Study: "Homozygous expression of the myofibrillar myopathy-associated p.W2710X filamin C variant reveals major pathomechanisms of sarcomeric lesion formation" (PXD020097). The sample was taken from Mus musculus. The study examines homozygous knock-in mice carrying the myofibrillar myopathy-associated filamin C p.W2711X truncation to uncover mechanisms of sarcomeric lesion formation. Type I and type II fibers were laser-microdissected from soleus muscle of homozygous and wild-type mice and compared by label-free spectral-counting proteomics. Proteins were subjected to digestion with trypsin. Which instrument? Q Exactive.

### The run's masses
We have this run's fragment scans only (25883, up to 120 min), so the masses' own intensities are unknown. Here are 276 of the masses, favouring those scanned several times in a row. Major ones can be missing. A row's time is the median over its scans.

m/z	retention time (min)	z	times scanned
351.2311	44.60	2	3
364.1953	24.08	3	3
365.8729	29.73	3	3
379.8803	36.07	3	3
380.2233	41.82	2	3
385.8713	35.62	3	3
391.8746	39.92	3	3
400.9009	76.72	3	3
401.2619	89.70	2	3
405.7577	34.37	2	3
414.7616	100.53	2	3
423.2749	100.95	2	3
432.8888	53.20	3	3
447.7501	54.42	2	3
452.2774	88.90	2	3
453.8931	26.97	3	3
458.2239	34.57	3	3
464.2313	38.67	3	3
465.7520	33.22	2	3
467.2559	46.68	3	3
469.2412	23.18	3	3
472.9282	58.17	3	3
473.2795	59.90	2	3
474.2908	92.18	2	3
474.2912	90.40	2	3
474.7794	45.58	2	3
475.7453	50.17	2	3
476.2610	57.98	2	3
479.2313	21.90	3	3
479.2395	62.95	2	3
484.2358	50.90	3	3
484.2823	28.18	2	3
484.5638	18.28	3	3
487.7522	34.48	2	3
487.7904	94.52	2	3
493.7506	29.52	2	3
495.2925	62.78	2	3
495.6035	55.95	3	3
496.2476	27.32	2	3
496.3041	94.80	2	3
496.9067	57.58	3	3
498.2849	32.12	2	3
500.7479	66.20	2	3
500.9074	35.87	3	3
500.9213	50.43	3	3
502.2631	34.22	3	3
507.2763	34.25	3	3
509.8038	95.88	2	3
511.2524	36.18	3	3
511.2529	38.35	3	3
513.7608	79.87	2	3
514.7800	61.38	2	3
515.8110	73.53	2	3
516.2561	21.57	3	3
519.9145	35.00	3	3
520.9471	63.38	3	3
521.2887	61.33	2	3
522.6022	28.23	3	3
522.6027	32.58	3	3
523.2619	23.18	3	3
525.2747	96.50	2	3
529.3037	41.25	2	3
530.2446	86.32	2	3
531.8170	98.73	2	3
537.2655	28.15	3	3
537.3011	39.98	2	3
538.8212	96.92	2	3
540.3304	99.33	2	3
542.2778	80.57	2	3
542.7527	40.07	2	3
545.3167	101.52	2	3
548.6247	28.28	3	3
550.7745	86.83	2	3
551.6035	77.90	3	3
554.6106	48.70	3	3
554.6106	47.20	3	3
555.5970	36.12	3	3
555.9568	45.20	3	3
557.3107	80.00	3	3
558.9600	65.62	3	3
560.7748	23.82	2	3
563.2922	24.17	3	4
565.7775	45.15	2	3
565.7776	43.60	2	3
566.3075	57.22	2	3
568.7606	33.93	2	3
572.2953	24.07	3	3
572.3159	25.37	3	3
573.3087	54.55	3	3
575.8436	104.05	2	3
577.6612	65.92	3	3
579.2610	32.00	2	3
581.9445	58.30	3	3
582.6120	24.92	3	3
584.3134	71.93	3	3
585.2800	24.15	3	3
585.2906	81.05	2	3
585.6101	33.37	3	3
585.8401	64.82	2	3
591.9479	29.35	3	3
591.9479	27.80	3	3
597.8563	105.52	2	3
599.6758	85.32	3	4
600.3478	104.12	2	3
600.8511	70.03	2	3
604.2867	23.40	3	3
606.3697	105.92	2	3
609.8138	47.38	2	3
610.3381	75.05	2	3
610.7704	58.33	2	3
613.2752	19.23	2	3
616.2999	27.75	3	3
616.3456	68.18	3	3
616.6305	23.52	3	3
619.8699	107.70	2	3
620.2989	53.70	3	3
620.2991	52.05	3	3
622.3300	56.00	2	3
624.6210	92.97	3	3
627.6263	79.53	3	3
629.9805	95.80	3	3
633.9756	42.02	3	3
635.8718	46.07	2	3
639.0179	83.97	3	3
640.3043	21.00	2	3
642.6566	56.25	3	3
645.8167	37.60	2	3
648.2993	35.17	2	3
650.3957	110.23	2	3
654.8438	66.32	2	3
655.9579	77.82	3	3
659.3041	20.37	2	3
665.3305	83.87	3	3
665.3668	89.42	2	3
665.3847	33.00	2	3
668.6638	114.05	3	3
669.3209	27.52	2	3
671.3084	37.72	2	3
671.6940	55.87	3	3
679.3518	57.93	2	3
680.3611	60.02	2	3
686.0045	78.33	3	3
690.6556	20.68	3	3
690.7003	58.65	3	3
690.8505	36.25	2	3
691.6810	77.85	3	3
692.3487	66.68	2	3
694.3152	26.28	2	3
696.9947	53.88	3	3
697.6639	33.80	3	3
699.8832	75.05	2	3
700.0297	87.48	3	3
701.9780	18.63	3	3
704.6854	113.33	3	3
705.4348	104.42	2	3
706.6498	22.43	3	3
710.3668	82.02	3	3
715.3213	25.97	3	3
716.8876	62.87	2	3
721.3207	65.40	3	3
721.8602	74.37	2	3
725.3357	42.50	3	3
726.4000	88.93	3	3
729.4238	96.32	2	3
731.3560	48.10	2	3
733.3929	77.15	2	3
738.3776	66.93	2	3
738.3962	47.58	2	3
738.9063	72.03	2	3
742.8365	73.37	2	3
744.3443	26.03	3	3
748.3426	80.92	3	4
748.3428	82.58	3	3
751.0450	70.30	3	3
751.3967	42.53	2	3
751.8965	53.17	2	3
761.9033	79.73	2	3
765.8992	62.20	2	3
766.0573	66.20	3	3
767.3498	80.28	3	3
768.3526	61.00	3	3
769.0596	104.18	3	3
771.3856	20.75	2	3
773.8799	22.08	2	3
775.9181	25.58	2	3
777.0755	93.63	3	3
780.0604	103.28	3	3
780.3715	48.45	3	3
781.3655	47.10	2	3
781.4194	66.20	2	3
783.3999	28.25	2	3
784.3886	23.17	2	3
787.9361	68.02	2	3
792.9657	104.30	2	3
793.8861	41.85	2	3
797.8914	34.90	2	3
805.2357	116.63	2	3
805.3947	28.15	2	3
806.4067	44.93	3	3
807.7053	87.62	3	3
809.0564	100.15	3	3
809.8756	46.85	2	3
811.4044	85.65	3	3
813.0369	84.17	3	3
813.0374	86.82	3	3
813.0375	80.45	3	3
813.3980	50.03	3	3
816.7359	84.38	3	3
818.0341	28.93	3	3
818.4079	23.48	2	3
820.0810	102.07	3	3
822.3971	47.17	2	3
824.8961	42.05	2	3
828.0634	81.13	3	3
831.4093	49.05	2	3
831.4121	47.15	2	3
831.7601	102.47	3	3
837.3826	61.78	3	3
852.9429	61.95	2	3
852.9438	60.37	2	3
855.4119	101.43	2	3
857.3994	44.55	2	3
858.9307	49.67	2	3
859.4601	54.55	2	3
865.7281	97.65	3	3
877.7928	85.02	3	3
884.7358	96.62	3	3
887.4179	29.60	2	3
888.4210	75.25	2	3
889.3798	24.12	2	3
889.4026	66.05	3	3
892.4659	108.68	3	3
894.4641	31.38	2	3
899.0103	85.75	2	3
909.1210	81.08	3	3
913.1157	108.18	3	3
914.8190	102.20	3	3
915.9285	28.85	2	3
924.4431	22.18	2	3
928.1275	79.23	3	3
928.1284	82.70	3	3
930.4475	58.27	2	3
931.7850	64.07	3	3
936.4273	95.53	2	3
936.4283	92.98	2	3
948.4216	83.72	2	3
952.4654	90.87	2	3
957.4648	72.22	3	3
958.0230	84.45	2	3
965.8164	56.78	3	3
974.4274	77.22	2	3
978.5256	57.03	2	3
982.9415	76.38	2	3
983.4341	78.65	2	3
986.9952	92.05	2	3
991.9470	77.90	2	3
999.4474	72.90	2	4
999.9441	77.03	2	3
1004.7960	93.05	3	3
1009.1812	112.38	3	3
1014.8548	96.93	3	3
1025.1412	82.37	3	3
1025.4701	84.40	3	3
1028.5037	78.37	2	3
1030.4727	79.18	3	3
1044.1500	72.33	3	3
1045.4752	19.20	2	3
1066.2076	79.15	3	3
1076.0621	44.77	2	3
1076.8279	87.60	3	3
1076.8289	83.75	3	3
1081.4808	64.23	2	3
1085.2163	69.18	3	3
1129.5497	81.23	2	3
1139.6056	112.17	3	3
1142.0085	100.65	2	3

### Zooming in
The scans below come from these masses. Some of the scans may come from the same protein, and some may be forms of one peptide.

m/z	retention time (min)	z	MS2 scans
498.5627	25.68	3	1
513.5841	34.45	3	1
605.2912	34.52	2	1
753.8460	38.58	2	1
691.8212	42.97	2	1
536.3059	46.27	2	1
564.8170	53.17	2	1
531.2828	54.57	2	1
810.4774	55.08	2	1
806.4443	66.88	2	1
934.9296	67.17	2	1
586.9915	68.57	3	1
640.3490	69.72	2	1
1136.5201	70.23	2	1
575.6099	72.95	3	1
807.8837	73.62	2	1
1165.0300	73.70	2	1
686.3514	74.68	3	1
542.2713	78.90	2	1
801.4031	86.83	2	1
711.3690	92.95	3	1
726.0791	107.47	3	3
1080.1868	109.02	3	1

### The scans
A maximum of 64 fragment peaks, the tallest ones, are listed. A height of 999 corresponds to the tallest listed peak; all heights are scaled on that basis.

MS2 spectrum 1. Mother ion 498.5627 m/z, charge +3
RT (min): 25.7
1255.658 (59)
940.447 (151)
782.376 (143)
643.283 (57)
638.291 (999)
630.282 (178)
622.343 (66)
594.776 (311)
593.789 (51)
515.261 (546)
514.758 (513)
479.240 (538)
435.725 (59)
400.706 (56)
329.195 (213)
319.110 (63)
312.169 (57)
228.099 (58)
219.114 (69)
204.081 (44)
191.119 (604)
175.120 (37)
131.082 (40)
Peptide call: AFSC[Carbamidomethyl]ASAC[Carbamidomethyl]GPRPGR
Est. probability: 0.99
Could also be: none found
From: Keratin, type II cuticular Hb6 (Krt86, P97861) (or a close relative), a common contaminant
What each peak is:
175.120,y1
191.119,a2
219.114,b2
312.169,y3-NH3
319.110,internal SC[Carbamidomethyl]A
329.195,y3
435.725,y8^2
479.240,y9^2
514.758,y10^2
515.261,y10^2 M+1
594.776,y11^2
622.343,y6-NH3
638.291,y12^2
782.376,y7-NH3
940.447,y9-NH3

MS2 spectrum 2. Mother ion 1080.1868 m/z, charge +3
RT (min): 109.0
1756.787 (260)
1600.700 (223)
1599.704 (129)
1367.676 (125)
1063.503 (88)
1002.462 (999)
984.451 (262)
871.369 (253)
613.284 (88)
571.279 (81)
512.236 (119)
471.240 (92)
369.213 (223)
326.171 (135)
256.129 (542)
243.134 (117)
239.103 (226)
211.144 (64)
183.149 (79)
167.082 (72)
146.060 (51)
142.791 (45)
Peptide call: [Carbamidomethyl]-TPIPWLSSGEHVDYNVDVGIPLDGETEEL
Est. probability: 0.30
Could also be: something else [0.70]
From: Myozenin-1 (Myoz1, Q9JK37), if the peptide is right
What each peak is:
183.149,internal PI-CO
211.144,internal PI
243.134,y2-H2O
256.129,b2
326.171,internal PLD
369.213,b3
512.236,internal PLDGE
613.284,internal PLDGET
984.451,b17^2
1002.462,y9

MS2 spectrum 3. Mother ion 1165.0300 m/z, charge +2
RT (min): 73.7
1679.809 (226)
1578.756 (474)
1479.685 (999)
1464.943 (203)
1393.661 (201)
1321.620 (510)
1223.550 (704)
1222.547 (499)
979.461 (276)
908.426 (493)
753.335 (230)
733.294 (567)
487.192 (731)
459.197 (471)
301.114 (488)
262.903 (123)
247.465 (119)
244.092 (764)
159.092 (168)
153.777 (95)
Peptide call: [Carbamidomethyl]-DAGWYTVSAVNEAGVTTC[Carbamidomethyl]NTR
Est. probability: 0.70
Could also be: something else [0.30]
From: Myotilin (Myot, Q9JIF9), if the peptide is right
What each peak is:
159.092,immonium W
244.092,b2
301.114,b3
459.197,a4
487.192,b4
733.294,b6-H2O
908.426,y8
979.461,y9
1222.547,y11
1223.550,y11 M+1
1321.620,y12
1479.685,y14
1578.756,y15
1679.809,y16

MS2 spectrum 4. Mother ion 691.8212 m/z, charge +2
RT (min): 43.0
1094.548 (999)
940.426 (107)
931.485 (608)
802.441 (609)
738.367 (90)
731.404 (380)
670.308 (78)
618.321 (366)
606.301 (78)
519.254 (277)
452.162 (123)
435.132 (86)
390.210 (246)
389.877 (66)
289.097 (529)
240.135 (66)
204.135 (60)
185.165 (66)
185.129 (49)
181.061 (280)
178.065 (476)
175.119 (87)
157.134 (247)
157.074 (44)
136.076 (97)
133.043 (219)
Peptide call: C[Carbamidomethyl]QYEALVETNR
Est. probability: 0.99
Could also be: none found
From: Keratin, type I cuticular Ha3-I (Krt33a, Q8K0Y2) (or a close relative), a common contaminant
What each peak is:
133.043,a1
136.076,immonium Y
157.134,internal AL-CO
175.119,y1
185.129,internal AL
289.097,b2
390.210,y3
435.132,b3-NH3
452.162,b3
519.254,y4
618.321,y5
731.404,y6
802.441,y7
931.485,y8
1094.548,y9

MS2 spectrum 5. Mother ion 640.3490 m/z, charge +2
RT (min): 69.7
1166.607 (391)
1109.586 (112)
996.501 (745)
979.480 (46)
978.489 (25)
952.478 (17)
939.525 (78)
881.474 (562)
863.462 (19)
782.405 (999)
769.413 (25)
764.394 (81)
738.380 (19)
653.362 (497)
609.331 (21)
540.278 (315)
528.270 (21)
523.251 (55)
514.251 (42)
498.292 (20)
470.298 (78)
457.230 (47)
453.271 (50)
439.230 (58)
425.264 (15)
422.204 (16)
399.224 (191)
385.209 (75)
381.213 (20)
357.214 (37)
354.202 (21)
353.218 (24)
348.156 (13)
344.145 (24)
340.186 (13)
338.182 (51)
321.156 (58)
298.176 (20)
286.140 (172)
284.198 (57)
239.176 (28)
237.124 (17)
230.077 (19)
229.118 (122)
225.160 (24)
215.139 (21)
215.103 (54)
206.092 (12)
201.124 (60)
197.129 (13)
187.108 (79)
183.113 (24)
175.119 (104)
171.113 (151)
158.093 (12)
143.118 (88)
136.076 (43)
Peptide call: LGLDVEITTYR
Est. probability: 0.99
Could also be: none found
From: Keratin, type II cuticular Hb6 (Krt86, P97861) (or a close relative), a common contaminant
What each peak is:
136.076,immonium Y
143.118,a2
158.093,y1-NH3
171.113,b2
175.119,y1
187.108,internal DV-CO
197.129,internal IT-H2O
201.124,internal LD-CO
215.103,internal DV
215.139,internal IT
229.118,internal LD
284.198,b3
286.140,internal GLD
321.156,y2-NH3
338.182,y2
344.145,internal DVE
381.213,b4-H2O
385.209,internal GLDV
399.224,b4
422.204,y3-NH3
439.230,y3
457.230,internal LDVE
470.298,a5
498.292,b5
523.251,y4-NH3
540.278,y4
609.331,b6-H2O
653.362,y5
764.394,y6-H2O
782.405,y6
863.462,y7-H2O
881.474,y7
978.489,y8-H2O
979.480,y8-NH3
996.501,y8
1109.586,y9
1166.607,y10

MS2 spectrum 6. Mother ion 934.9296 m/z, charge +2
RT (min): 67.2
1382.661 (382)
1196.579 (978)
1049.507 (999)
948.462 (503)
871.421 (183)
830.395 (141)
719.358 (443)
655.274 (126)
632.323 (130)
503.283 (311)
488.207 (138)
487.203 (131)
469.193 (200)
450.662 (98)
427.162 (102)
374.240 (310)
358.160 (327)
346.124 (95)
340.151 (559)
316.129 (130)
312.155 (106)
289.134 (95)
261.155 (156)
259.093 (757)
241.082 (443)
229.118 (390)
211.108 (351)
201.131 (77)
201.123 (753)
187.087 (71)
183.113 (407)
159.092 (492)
Peptide call: EVEEWFTTQSEELNK
Est. probability: 0.99
Could also be: none found
From: Keratin, type I cuticular Ha4 (Krt34, Q9D646) (or a close relative), a common contaminant
What each peak is:
159.092,immonium W
201.123,a2
211.108,b2-H2O
229.118,b2
241.082,internal EE-H2O
259.093,internal EE
261.155,y2
316.129,internal EW
340.151,b3-H2O
346.124,internal SEE
358.160,b3
374.240,y3
469.193,b4-H2O
487.203,b4
503.283,y4
632.323,y5
655.274,b5-H2O
719.358,y6
830.395,y7-NH3
948.462,y8
1049.507,y9
1196.579,y10
1382.661,y11

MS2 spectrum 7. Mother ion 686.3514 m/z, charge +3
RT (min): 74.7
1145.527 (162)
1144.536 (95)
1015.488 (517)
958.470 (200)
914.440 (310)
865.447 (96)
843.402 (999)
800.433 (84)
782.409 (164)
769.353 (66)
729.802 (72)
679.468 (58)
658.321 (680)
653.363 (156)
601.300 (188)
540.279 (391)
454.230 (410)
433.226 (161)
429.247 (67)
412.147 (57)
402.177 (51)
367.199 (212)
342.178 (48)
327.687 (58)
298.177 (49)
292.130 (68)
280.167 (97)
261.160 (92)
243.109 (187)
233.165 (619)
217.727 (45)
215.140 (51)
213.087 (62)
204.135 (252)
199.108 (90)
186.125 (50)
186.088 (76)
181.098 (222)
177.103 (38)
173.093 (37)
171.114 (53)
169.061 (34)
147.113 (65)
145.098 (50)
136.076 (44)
Peptide call: FLPTVGGQLETAGQGFSYGK
Est. probability: 0.99
Could also be: none found
From: Myozenin-1 (Myoz1, Q9JK37)
What each peak is:
136.076,immonium Y
145.098,internal TA-CO
147.113,y1
171.114,internal PT-CO
173.093,internal TA
181.098,internal PT-H2O
186.088,internal GQ
186.125,y2-H2O
199.108,internal PT
204.135,y2
233.165,a2
243.109,internal GGQ
261.160,b2
280.167,internal PTV-H2O
292.130,internal GFS
298.177,internal PTV
342.178,internal VGGQ
367.199,y3
454.230,y4
540.279,internal PTVGGQ
601.300,y5
658.321,y6
769.353,y7-NH3
800.433,b8
843.402,y8
914.440,y9
1015.488,y10
1144.536,y11

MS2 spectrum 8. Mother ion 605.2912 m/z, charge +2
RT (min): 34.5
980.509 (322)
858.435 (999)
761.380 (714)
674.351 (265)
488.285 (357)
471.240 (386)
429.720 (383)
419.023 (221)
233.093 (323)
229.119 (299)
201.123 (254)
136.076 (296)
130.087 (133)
Peptide call: YSTPSGEALER
Est. probability: 0.90
Could also be: none found
From: Isoform 3 of Titin (Ttn, A2ASS6-3)
What each peak is:
136.076,immonium Y
233.093,b2-H2O
429.720,y8^2
471.240,y9-H2O^2
488.285,y4
674.351,y6
761.380,y7
858.435,y8

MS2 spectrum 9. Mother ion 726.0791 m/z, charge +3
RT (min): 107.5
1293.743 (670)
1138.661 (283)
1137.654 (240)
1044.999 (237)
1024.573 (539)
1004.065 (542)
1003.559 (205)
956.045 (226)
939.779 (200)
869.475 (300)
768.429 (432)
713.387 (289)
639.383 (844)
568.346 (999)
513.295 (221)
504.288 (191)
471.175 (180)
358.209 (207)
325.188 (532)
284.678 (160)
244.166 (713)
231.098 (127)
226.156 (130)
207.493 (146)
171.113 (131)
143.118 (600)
Peptide call: no reliable match

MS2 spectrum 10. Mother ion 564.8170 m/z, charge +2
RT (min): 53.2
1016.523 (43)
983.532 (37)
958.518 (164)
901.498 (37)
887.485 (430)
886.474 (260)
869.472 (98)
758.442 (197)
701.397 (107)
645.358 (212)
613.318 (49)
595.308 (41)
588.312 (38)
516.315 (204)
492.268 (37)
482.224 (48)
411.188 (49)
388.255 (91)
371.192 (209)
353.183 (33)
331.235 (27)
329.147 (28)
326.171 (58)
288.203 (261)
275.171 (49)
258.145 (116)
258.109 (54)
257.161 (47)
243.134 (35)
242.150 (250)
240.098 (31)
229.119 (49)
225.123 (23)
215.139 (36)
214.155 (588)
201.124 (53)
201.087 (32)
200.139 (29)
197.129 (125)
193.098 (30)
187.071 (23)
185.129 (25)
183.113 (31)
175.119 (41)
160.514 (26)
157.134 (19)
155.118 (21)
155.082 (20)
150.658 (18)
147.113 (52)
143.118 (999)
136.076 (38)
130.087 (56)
Peptide call: [Carbamidomethyl]-LAELEGALQK
Est. probability: 0.70
Could also be: something else [0.30]
From: Keratin, type II cuticular Hb6 (Krt86, P97861) (or a close relative), a common contaminant, if the peptide is right
What each peak is:
130.087,y1-NH3
143.118,a1
147.113,y1
157.134,internal AL-CO
185.129,internal AL
187.071,internal EG
201.087,internal AE
214.155,a2
215.139,internal EL-CO
225.123,internal EL-H2O
240.098,internal EGA-H2O
242.150,b2
243.134,internal EL
257.161,y2-H2O
258.109,internal EGA
258.145,y2-NH3
275.171,y2
353.183,b3-H2O
371.192,b3
388.255,y3
516.315,y5
595.308,b5-H2O
613.318,b5
645.358,y6
758.442,y7
869.472,y8-H2O
887.485,y8
958.518,y9

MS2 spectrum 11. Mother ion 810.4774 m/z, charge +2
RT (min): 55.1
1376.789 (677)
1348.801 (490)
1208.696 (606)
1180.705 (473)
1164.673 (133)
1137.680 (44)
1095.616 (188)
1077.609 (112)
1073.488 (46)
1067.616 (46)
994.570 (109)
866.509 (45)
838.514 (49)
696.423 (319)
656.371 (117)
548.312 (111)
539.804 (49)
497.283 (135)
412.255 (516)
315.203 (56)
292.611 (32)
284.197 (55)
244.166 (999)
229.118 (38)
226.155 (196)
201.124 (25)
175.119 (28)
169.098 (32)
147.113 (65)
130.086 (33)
Peptide call: LDVTARPIQTLPAPK
Est. probability: 0.99
Could also be: none found
From: Myotilin (Myot, Q9JIF9)
What each peak is:
130.086,y1-NH3
147.113,y1
169.098,internal PA
201.124,a2
226.155,y2-H2O
229.118,b2
244.166,y2
315.203,y3
412.255,y4
548.312,b10^2
656.371,b6
696.423,y13^2
838.514,a8
866.509,b8
994.570,b9
1067.616,a10
1077.609,b10-H2O
1095.616,b10
1180.705,a11
1208.696,b11
1348.801,a13
1376.789,b13

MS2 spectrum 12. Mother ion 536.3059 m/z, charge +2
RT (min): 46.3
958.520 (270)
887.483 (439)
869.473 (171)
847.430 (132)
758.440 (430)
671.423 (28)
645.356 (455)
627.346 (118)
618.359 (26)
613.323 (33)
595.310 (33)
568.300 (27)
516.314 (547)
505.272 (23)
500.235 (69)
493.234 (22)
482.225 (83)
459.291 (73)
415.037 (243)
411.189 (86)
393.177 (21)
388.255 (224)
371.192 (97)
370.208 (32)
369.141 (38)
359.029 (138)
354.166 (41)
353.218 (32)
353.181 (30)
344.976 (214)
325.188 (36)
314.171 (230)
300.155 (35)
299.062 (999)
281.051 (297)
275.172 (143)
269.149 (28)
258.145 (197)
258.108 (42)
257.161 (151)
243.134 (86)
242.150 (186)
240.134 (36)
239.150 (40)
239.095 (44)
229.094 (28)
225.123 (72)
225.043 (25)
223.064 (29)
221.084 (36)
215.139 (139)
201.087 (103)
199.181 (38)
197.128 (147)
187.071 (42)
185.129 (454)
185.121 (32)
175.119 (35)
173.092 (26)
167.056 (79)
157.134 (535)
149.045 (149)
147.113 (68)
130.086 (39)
Peptide call: LAELEGALQK
Est. probability: 0.99
Could also be: none found
From: Keratin, type II cuticular Hb6 (Krt86, P97861) (or a close relative), a common contaminant
What each peak is:
130.086,y1-NH3
147.113,y1
157.134,a2
173.092,internal AE-CO
185.129,b2
187.071,internal EG
201.087,internal AE
215.139,internal EL-CO
225.123,internal EL-H2O
242.150,internal LQ
243.134,internal EL
257.161,y2-H2O
258.108,internal EGA
258.145,y2-NH3
275.172,y2
300.155,internal LEG
314.171,b3
370.208,internal GALQ
371.192,internal LEGA
388.255,y3
459.291,y4
516.314,y5
595.310,b6-H2O
613.323,b6
627.346,y6-H2O
645.356,y6
758.440,y7
869.473,y8-H2O
887.483,y8
958.520,y9

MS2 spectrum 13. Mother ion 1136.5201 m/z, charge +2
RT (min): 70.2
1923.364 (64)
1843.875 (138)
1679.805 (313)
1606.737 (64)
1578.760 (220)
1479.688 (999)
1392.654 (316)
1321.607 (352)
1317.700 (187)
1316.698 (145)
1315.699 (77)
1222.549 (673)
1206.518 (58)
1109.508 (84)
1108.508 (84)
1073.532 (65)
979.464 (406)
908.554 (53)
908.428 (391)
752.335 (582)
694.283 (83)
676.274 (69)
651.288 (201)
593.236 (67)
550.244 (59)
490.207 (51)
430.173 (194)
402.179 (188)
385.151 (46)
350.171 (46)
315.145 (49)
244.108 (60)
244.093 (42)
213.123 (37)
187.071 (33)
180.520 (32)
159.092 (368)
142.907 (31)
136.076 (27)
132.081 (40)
Peptide call: DAGWYTVSAVNEAGVTTC[Carbamidomethyl]NTR
Est. probability: 0.99
Could also be: none found
From: Myotilin (Myot, Q9JIF9)
What each peak is:
136.076,immonium Y
159.092,immonium W
187.071,b2
244.093,b3
244.108,internal GW
315.145,internal AGW
402.179,a4
430.173,b4
550.244,y4
593.236,b5
651.288,y5
676.274,b6-H2O
694.283,b6
752.335,y6
908.428,y8
979.464,y9
1108.508,y10
1109.508,y10 M+1
1222.549,y11
1321.607,y12
1392.654,y13
1479.688,y14
1578.760,y15
1679.805,y16

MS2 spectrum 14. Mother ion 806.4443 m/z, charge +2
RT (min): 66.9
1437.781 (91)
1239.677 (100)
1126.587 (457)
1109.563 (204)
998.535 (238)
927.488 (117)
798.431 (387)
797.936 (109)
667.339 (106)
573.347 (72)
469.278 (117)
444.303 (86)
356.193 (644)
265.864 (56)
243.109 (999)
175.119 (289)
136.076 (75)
Peptide call: [Carbamidomethyl]-GQILTKVDPNNTVR
Est. probability: 0.40
Could also be: something else [0.60]
From: Protein MCM10 homolog (Mcm10, Q0VBD2), if the peptide is right
What each peak is:
175.119,y1
243.109,b2
356.193,b3
469.278,b4
797.936,precursor-NH3^2
1126.587,y10-NH3
1239.677,y11-NH3
1437.781,b13

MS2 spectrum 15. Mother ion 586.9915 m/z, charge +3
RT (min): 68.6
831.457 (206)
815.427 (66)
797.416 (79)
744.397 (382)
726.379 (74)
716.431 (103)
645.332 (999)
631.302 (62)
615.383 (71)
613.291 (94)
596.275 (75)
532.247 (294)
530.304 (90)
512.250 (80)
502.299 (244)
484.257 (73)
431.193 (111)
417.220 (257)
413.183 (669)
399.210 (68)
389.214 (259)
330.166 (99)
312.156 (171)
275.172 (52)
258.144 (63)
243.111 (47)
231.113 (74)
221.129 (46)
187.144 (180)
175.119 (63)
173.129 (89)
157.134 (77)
Peptide call: [Formyl]-QTGKTSIAIDTIINQK
Est. probability: 0.75
Could also be: QTGK[Formyl]TSIAIDTIINQK [0.05]; something else [0.20]
From: ATP synthase F(1) complex subunit alpha, mitochondrial (Atp5f1a, Q03265)
What each peak is (top candidate):
258.144,y2-NH3
275.172,y2
312.156,internal IDT-H2O
330.166,internal IDT
389.214,y3
399.210,b8-H2O^2
502.299,y4
613.291,b6-H2O
615.383,y5
631.302,b6
716.431,y6
726.379,b7-H2O
797.416,b8-H2O
815.427,b8
831.457,y7

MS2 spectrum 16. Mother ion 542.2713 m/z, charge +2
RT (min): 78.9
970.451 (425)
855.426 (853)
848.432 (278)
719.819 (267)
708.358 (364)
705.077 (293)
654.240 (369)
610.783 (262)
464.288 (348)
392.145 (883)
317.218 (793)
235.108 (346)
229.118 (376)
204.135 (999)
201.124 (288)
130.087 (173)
Peptide call: none found

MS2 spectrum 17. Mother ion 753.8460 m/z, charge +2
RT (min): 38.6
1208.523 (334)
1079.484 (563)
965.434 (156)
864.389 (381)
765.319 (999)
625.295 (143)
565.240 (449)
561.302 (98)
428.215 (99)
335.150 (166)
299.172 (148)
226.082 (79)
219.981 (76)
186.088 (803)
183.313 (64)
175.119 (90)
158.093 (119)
Peptide call: [Carbamidomethyl]-AGLENTVAETEC[Carbamidomethyl]R
Est. probability: 0.75
Could also be: something else [0.25]
What each peak is:
158.093,a2
175.119,y1
186.088,b2
299.172,b3
335.150,y2
428.215,b4
565.240,y4
625.295,b6-H2O
765.319,y6
864.389,y7
965.434,y8
1079.484,y9
1208.523,y10

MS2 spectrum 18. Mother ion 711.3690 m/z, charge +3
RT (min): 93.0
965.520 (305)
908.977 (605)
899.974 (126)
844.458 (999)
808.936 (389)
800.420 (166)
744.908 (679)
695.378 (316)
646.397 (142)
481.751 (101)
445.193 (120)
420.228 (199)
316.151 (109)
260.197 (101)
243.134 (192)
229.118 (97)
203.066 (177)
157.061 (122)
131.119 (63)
Peptide call: SDLEAQVESLREELLC[Carbamidomethyl]LK
Est. probability: 0.99
Could also be: none found
From: Keratin, type I cuticular Ha4 (Krt34, Q9D646) (or a close relative), a common contaminant
What each peak is:
203.066,b2
229.118,internal DL
243.134,internal LE
260.197,y2
316.151,b3
420.228,y3
445.193,b4
646.397,y5
695.378,y11^2
744.908,y12^2
800.420,y13-NH3^2
808.936,y13^2
844.458,y14^2
899.974,y15-H2O^2
908.977,y15^2
965.520,y16^2

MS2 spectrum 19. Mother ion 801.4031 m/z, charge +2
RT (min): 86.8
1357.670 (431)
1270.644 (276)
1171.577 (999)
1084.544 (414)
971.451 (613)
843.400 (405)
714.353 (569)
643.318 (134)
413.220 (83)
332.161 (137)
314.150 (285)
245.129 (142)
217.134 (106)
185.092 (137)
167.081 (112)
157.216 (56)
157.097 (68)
Peptide call: MISVLQQGE[Carbamidomethyl]EPWK
Est. probability: 0.20
Could also be: MISVLQQGEE[Carbamidomethyl]PWK [0.20]; something else [0.60]
From: Zinc finger protein 354B (Znf354b, Q9QXT9), if the peptide is right
What each peak is (top candidate):
217.134,a2
245.129,b2
314.150,b3-H2O
332.161,b3
413.220,b4-H2O
1171.577,y9
1270.644,y10
1357.670,y11

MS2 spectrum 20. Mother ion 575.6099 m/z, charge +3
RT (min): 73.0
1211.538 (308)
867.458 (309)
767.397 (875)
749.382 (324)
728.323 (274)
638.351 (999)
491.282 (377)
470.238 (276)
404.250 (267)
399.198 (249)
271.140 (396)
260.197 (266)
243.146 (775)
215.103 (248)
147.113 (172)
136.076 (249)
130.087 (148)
Peptide call: [Carbamidomethyl]-NVQAEEMVEFSSGLK
Est. probability: 0.75
Could also be: something else [0.25]
From: ATP synthase F(1) complex subunit alpha, mitochondrial (Atp5f1a, Q03265), if the peptide is right
What each peak is:
130.087,y1-NH3
147.113,y1
243.146,a2
260.197,y2
271.140,b2
399.198,b3
404.250,y4
470.238,b4
491.282,y5
638.351,y6
728.323,b6
749.382,y7-H2O
767.397,y7

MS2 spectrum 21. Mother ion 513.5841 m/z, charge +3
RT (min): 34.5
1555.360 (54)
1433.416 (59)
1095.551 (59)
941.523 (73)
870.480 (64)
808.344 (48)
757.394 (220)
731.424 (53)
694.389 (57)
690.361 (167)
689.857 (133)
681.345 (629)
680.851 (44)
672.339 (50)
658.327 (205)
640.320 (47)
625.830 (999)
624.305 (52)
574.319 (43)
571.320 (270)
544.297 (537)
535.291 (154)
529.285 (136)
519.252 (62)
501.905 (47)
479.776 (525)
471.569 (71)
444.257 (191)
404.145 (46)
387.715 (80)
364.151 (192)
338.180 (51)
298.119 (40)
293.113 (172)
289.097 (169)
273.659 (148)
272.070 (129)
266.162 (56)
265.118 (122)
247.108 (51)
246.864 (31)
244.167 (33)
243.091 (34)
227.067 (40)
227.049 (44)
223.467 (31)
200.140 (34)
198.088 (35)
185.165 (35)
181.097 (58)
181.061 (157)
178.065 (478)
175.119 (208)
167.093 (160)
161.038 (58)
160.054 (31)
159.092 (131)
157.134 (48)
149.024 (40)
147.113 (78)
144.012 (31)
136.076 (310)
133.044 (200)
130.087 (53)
Peptide call: C[Carbamidomethyl]QYEALVETNRR
Est. probability: 0.99
Could also be: none found
From: Keratin, type I cuticular Ha3-I (Krt33a, Q8K0Y2) (or a close relative), a common contaminant
What each peak is:
133.044,a1
136.076,immonium Y
175.119,y1
265.118,internal YE-CO
272.070,b2-NH3
273.659,y4^2
289.097,b2
293.113,internal YE
338.180,y5^2
364.151,internal YEA
387.715,y6^2
444.257,y7^2
479.776,y8^2
529.285,y4-NH3
535.291,y9-H2O^2
544.297,y9^2
625.830,y10^2
658.327,y5-NH3
680.851,y11-H2O^2
681.345,y11-NH3^2
689.857,y11^2
690.361,y11^2 M+1
757.394,y6-NH3
870.480,y7-NH3
941.523,y8-NH3

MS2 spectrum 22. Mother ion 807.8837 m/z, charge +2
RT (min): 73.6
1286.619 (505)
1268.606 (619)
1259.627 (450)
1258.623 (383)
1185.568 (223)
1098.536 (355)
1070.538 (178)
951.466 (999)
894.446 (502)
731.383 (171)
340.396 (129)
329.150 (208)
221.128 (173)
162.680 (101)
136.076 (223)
Peptide call: RPLSYGGYGFSTFY
Est. probability: 0.90
Could also be: none found
From: Keratin-associated protein 19-4 (Krtap19-4, Q925H7) (or a close relative), a common contaminant
What each peak is:
136.076,immonium Y
329.150,y2
731.383,b7
894.446,b8
951.466,b9
1070.538,a10
1098.536,b10
1185.568,b11
1258.623,a12
1259.627,a12 M+1
1268.606,b12-H2O
1286.619,b12

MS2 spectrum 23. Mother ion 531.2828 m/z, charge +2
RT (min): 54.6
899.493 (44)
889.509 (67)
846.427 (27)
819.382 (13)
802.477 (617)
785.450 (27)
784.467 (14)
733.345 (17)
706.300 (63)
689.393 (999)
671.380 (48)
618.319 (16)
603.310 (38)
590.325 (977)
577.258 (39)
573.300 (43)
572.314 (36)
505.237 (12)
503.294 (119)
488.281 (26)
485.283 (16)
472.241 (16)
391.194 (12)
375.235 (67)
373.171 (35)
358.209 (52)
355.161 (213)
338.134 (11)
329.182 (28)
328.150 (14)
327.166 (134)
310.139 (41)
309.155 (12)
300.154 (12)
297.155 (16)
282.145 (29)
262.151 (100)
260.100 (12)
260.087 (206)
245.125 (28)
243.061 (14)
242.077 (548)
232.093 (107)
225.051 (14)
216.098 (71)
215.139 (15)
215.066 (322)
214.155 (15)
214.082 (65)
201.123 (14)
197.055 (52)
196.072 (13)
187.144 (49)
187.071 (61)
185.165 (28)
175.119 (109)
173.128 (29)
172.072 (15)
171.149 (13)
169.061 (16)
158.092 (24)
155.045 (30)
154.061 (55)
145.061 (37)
Peptide call: TEAAVSIAGSR
Est. probability: 0.98
Could also be: none found
From: DNA damage-induced apoptosis suppressor protein (Ddias, Q6NZG4)
What each peak is:
145.061,internal GS
158.092,y1-NH3
173.128,internal SI-CO
175.119,y1
201.123,internal SI
216.098,internal AGS
245.125,y2-NH3
262.151,y2
329.182,internal AAVS
355.161,b4-H2O
373.171,b4
472.241,b5
485.283,y5-H2O
503.294,y5
572.314,y6-H2O
573.300,y6-NH3
590.325,y6
671.380,y7-H2O
689.393,y7

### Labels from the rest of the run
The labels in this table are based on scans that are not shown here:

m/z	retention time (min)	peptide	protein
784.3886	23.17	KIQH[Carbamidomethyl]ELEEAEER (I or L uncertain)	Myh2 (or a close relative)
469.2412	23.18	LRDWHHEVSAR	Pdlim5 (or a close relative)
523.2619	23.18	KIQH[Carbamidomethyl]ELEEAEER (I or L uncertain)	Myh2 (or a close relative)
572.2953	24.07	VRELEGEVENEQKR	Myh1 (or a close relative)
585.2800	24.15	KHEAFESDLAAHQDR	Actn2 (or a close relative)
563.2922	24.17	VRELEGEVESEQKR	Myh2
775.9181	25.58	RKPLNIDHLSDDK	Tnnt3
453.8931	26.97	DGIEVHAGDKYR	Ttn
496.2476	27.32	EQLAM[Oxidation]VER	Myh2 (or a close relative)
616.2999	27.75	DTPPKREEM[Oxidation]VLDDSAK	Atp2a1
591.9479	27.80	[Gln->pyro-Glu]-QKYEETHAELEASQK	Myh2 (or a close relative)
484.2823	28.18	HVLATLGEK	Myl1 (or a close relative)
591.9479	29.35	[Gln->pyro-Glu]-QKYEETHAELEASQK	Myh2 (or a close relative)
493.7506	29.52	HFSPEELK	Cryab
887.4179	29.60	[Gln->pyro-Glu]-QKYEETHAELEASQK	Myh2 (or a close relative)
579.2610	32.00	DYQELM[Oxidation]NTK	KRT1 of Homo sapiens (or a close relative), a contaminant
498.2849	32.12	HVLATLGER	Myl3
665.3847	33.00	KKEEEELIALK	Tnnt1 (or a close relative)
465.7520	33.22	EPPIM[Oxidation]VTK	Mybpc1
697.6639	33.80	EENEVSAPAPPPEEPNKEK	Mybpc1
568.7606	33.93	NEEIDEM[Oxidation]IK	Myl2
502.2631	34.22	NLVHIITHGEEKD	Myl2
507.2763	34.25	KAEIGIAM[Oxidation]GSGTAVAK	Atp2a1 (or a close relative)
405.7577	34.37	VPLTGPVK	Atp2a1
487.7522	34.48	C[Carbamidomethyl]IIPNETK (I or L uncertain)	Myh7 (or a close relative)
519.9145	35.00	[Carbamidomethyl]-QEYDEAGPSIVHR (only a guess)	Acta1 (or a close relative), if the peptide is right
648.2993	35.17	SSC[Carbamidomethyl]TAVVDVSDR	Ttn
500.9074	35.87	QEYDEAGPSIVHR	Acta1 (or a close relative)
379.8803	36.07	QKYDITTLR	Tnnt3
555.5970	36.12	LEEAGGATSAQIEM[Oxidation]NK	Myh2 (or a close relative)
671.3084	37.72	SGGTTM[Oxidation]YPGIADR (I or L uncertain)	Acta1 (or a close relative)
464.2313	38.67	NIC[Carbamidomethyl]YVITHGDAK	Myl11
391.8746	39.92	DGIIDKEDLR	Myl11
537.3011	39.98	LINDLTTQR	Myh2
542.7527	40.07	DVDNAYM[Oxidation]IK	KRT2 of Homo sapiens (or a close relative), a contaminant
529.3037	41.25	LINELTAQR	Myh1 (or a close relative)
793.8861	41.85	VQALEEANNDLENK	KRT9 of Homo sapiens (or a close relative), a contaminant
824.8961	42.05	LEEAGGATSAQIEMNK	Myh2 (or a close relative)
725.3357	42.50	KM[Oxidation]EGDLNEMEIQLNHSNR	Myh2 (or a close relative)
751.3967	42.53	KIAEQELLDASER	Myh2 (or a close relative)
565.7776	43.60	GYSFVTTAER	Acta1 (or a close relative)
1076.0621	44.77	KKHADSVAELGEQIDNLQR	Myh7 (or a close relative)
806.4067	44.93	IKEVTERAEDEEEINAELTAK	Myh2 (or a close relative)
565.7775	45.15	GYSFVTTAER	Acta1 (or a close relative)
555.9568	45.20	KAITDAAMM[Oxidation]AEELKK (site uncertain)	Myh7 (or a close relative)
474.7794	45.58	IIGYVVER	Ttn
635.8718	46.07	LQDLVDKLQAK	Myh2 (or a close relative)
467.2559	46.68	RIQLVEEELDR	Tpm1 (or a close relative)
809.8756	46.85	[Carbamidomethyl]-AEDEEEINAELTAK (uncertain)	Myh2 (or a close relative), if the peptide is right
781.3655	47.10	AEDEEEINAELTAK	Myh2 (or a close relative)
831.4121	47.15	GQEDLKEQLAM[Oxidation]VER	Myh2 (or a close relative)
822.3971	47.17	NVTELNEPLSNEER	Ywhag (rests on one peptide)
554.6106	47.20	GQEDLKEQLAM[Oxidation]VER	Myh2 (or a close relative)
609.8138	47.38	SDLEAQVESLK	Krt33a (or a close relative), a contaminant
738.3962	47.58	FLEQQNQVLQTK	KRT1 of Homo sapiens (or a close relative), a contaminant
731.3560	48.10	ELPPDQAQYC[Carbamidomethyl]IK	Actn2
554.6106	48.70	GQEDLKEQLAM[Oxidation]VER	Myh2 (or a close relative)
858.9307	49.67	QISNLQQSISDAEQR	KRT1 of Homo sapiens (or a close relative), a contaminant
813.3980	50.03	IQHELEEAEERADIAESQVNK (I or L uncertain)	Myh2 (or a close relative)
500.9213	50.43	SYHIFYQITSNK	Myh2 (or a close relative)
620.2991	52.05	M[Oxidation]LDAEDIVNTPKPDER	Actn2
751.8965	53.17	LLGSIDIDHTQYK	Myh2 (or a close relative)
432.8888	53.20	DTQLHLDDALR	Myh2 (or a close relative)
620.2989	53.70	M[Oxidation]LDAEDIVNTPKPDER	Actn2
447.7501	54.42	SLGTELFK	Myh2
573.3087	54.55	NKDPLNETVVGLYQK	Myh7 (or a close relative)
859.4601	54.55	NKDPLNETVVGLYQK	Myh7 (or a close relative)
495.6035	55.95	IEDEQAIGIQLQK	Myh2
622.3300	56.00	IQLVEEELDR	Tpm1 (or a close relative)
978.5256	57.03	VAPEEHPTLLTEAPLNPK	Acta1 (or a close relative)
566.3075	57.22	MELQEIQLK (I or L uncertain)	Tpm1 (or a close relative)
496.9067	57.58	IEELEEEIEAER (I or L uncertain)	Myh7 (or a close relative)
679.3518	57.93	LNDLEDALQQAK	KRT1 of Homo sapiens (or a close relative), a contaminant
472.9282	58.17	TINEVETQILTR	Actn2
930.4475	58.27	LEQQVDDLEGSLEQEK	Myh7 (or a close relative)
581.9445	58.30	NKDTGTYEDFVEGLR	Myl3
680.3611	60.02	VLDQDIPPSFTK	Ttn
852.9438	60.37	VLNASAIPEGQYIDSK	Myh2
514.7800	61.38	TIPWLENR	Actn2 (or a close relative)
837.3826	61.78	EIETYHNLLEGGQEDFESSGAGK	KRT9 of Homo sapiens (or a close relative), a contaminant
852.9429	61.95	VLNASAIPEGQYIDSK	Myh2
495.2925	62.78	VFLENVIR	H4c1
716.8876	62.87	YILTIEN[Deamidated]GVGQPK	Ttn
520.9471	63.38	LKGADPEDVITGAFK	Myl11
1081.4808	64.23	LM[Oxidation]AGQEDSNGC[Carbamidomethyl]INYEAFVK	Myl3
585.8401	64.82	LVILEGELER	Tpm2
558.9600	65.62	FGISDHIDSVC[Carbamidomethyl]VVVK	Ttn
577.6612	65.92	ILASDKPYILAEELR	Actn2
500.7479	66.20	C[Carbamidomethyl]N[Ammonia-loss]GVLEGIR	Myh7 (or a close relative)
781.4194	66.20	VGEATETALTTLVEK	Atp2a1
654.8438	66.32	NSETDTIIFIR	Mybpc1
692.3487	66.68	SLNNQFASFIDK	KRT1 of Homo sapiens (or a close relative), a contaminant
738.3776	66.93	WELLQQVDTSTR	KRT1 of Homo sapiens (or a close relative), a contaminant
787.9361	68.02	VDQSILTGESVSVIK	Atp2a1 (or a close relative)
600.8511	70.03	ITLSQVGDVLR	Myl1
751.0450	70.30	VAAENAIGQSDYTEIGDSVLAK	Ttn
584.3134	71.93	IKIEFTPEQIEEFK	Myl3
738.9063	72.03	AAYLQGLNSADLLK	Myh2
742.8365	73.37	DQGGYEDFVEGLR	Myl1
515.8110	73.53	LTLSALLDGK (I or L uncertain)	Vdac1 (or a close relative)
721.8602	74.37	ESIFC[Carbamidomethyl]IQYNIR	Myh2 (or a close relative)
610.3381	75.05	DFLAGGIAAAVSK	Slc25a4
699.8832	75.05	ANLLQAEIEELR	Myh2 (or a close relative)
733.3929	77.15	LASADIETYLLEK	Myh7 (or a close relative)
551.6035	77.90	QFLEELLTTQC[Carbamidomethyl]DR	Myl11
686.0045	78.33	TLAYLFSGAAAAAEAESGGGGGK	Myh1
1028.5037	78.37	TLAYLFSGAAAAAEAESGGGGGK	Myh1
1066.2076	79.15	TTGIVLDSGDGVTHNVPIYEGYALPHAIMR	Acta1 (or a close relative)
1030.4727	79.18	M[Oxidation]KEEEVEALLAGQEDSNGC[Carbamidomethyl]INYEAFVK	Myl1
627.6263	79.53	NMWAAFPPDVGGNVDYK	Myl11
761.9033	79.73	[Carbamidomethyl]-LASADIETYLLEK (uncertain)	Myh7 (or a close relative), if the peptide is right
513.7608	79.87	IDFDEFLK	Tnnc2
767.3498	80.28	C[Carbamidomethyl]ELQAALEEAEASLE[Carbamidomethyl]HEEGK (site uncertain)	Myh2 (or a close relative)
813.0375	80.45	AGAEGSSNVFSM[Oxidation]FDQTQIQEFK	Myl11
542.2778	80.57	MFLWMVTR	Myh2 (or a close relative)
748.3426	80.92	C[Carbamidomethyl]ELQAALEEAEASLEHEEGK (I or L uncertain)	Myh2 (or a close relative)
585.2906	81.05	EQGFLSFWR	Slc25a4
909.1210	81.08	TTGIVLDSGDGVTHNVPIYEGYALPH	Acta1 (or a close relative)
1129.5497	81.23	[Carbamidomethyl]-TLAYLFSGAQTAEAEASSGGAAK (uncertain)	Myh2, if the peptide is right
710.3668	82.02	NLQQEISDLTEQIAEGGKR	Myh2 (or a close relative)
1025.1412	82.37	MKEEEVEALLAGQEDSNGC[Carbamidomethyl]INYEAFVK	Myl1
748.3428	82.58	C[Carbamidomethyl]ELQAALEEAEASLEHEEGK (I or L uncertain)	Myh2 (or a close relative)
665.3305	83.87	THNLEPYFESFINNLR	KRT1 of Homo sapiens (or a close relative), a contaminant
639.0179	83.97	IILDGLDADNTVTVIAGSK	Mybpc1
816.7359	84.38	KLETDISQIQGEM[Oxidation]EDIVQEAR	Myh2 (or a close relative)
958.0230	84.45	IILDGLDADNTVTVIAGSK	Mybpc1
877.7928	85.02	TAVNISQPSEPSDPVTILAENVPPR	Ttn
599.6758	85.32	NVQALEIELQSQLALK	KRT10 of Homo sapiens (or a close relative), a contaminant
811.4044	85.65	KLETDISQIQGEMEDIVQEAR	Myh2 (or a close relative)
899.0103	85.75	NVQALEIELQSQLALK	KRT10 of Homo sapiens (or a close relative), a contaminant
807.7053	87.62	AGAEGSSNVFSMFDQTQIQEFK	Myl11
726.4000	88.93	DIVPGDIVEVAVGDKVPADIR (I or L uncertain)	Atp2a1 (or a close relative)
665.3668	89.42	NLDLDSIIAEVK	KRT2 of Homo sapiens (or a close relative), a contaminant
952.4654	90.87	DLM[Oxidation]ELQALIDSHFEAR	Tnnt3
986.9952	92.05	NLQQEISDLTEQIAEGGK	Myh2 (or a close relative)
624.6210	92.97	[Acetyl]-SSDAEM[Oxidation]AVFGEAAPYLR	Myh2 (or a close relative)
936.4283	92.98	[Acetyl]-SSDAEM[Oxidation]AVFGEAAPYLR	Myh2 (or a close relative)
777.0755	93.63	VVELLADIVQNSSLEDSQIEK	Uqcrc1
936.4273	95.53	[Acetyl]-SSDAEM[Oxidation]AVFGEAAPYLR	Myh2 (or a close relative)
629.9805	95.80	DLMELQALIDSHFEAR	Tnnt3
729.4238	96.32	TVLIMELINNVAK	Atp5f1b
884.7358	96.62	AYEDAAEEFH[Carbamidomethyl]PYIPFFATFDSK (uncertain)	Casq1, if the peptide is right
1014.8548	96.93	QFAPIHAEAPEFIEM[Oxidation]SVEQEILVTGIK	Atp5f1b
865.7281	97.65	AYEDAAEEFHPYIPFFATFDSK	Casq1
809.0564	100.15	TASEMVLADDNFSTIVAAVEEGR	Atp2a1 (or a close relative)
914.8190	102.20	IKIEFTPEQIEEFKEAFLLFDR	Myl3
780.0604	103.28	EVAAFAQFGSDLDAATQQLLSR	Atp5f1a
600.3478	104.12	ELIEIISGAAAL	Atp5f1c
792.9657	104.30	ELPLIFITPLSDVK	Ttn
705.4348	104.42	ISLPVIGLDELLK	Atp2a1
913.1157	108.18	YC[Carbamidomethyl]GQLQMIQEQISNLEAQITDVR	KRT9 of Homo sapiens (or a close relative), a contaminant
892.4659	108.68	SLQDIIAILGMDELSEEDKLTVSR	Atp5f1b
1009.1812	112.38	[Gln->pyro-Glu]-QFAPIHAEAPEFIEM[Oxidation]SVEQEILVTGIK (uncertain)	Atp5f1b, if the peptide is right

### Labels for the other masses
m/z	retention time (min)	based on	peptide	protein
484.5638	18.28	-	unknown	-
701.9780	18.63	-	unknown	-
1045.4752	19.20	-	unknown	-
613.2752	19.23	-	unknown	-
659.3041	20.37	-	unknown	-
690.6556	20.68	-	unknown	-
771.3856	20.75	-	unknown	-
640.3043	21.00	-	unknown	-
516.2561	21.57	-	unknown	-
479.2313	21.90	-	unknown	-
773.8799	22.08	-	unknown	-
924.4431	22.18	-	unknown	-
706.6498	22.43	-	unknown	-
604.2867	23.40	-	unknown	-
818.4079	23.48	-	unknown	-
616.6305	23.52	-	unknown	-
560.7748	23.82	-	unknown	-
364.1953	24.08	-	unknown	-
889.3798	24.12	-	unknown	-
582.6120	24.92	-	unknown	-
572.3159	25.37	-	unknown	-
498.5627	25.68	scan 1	AFSC[Carbamidomethyl]ASAC[Carbamidomethyl]GPRPGR	Krt86 (or a close relative), a contaminant
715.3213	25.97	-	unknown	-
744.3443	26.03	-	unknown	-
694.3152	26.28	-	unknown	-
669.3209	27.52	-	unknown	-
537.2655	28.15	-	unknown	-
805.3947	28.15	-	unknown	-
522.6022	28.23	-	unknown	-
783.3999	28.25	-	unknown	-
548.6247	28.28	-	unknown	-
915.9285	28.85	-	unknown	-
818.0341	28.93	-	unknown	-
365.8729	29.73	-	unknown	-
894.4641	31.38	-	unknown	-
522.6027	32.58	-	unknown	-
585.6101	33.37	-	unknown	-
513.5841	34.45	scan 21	C[Carbamidomethyl]QYEALVETNRR	Krt33a (or a close relative), a contaminant
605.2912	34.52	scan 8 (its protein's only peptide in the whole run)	YSTPSGEALER	Ttn (rests on one peptide)
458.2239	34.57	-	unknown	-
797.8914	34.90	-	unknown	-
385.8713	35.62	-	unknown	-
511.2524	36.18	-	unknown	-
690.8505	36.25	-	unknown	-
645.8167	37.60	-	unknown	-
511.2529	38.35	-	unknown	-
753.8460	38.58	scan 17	[Carbamidomethyl]-AGLENTVAETEC[Carbamidomethyl]R (uncertain)	-
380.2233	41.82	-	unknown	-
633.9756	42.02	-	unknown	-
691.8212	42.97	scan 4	C[Carbamidomethyl]QYEALVETNR	Krt33a (or a close relative), a contaminant
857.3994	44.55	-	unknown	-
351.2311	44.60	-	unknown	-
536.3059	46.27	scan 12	LAELEGALQK	Krt86 (or a close relative), a contaminant
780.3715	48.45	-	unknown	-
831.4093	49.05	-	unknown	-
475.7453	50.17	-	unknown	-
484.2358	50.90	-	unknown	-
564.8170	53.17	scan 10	[Carbamidomethyl]-LAELEGALQK (uncertain)	Krt86 (or a close relative), a contaminant, if the peptide is right
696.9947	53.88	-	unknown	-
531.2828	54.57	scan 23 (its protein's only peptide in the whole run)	TEAAVSIAGSR	Ddias (rests on one peptide)
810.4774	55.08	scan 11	LDVTARPIQTLPAPK	Myot
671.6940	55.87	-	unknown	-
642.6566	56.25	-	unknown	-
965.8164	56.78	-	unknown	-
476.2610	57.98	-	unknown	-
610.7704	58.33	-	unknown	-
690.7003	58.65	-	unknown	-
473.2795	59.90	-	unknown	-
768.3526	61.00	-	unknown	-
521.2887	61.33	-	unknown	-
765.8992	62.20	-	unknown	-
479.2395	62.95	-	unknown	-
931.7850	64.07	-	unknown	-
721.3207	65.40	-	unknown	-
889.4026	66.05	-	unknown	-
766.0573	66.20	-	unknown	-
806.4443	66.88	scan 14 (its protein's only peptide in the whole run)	[Carbamidomethyl]-GQILTKVDPNNTVR (only a guess)	Mcm10, if the peptide is right (rests on one peptide)
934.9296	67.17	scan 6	EVEEWFTTQSEELNK	Krt34 (or a close relative), a contaminant
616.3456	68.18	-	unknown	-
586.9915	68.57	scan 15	[Formyl]-QTGKTSIAIDTIINQK (site uncertain)	Atp5f1a
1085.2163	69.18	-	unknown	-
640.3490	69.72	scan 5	LGLDVEITTYR	Krt86 (or a close relative), a contaminant
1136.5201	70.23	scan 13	DAGWYTVSAVNEAGVTTC[Carbamidomethyl]NTR	Myot
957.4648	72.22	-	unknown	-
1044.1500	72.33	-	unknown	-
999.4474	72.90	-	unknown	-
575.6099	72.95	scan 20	[Carbamidomethyl]-NVQAEEMVEFSSGLK (uncertain)	Atp5f1a, if the peptide is right
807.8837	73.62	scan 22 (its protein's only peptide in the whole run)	RPLSYGGYGFSTFY	Krtap19-4 (or a close relative), a contaminant (rests on one peptide)
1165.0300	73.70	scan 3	[Carbamidomethyl]-DAGWYTVSAVNEAGVTTC[Carbamidomethyl]NTR (uncertain)	Myot, if the peptide is right
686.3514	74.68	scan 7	FLPTVGGQLETAGQGFSYGK	Myoz1
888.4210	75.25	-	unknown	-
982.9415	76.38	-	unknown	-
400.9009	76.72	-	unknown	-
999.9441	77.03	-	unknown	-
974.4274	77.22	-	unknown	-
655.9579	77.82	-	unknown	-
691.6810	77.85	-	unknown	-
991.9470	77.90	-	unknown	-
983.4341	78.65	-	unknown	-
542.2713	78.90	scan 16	unknown	-
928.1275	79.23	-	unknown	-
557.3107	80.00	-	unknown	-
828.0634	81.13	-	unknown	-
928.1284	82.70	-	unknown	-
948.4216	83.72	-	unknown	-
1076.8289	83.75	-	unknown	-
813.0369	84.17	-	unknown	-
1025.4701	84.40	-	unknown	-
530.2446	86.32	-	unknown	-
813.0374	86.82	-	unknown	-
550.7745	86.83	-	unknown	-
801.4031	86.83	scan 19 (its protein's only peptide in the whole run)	MISVLQQGE[Carbamidomethyl]EPWK (only a guess)	Znf354b, if the peptide is right (rests on one peptide)
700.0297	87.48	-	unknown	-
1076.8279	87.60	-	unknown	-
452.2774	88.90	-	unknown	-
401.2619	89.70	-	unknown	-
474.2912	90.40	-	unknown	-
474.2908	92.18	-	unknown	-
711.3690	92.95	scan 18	SDLEAQVESLREELLC[Carbamidomethyl]LK	Krt34 (or a close relative), a contaminant
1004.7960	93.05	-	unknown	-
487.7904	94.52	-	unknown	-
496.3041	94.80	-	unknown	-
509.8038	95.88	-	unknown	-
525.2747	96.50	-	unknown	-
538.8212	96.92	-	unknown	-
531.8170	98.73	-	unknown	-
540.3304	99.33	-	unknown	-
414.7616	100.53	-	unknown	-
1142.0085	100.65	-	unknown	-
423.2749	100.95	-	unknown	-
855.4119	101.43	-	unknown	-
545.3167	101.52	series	likely an ethoxylated polymer, in a series 44.026 Da apart in neutral mass	-
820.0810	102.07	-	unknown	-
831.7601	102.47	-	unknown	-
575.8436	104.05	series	likely an ethoxylated polymer, in a series 44.026 Da apart in neutral mass	-
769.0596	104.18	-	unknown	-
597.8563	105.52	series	likely an ethoxylated polymer, in a series 44.026 Da apart in neutral mass	-
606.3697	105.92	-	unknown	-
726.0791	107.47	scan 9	unknown	-
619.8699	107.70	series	likely an ethoxylated polymer, in a series 44.026 Da apart in neutral mass	-
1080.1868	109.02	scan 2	[Carbamidomethyl]-TPIPWLSSGEHVDYNVDVGIPLDGETEEL (only a guess)	Myoz1, if the peptide is right
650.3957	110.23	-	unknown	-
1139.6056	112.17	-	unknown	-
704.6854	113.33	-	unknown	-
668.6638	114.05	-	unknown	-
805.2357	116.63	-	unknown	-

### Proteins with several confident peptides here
- Scans 1, 5 and 12: 3 peptides of Keratin, type II cuticular Hb6 (Krt86, P97861), a common contaminant. These scans cover residues 11-24, 368-377 and 397-407 of its 486 residues. Each could also come from a close relative. Scan 10 may belong here too.
- Scans 4 and 21: 2 peptides of Keratin, type I cuticular Ha3-I (Krt33a, Q8K0Y2), a common contaminant. These scans cover residues 230-241 of its 404 residues. Each could also come from a close relative.
- Scans 6 and 18: 2 peptides of Keratin, type I cuticular Ha4 (Krt34, Q9D646), a common contaminant. These scans cover residues 174-191 and 242-256 of its 392 residues.
- Scans 11 and 13: 2 peptides of Myotilin (Myot, Q9JIF9). These scans cover residues 415-450 of its 496 residues. Scan 3 may belong here too.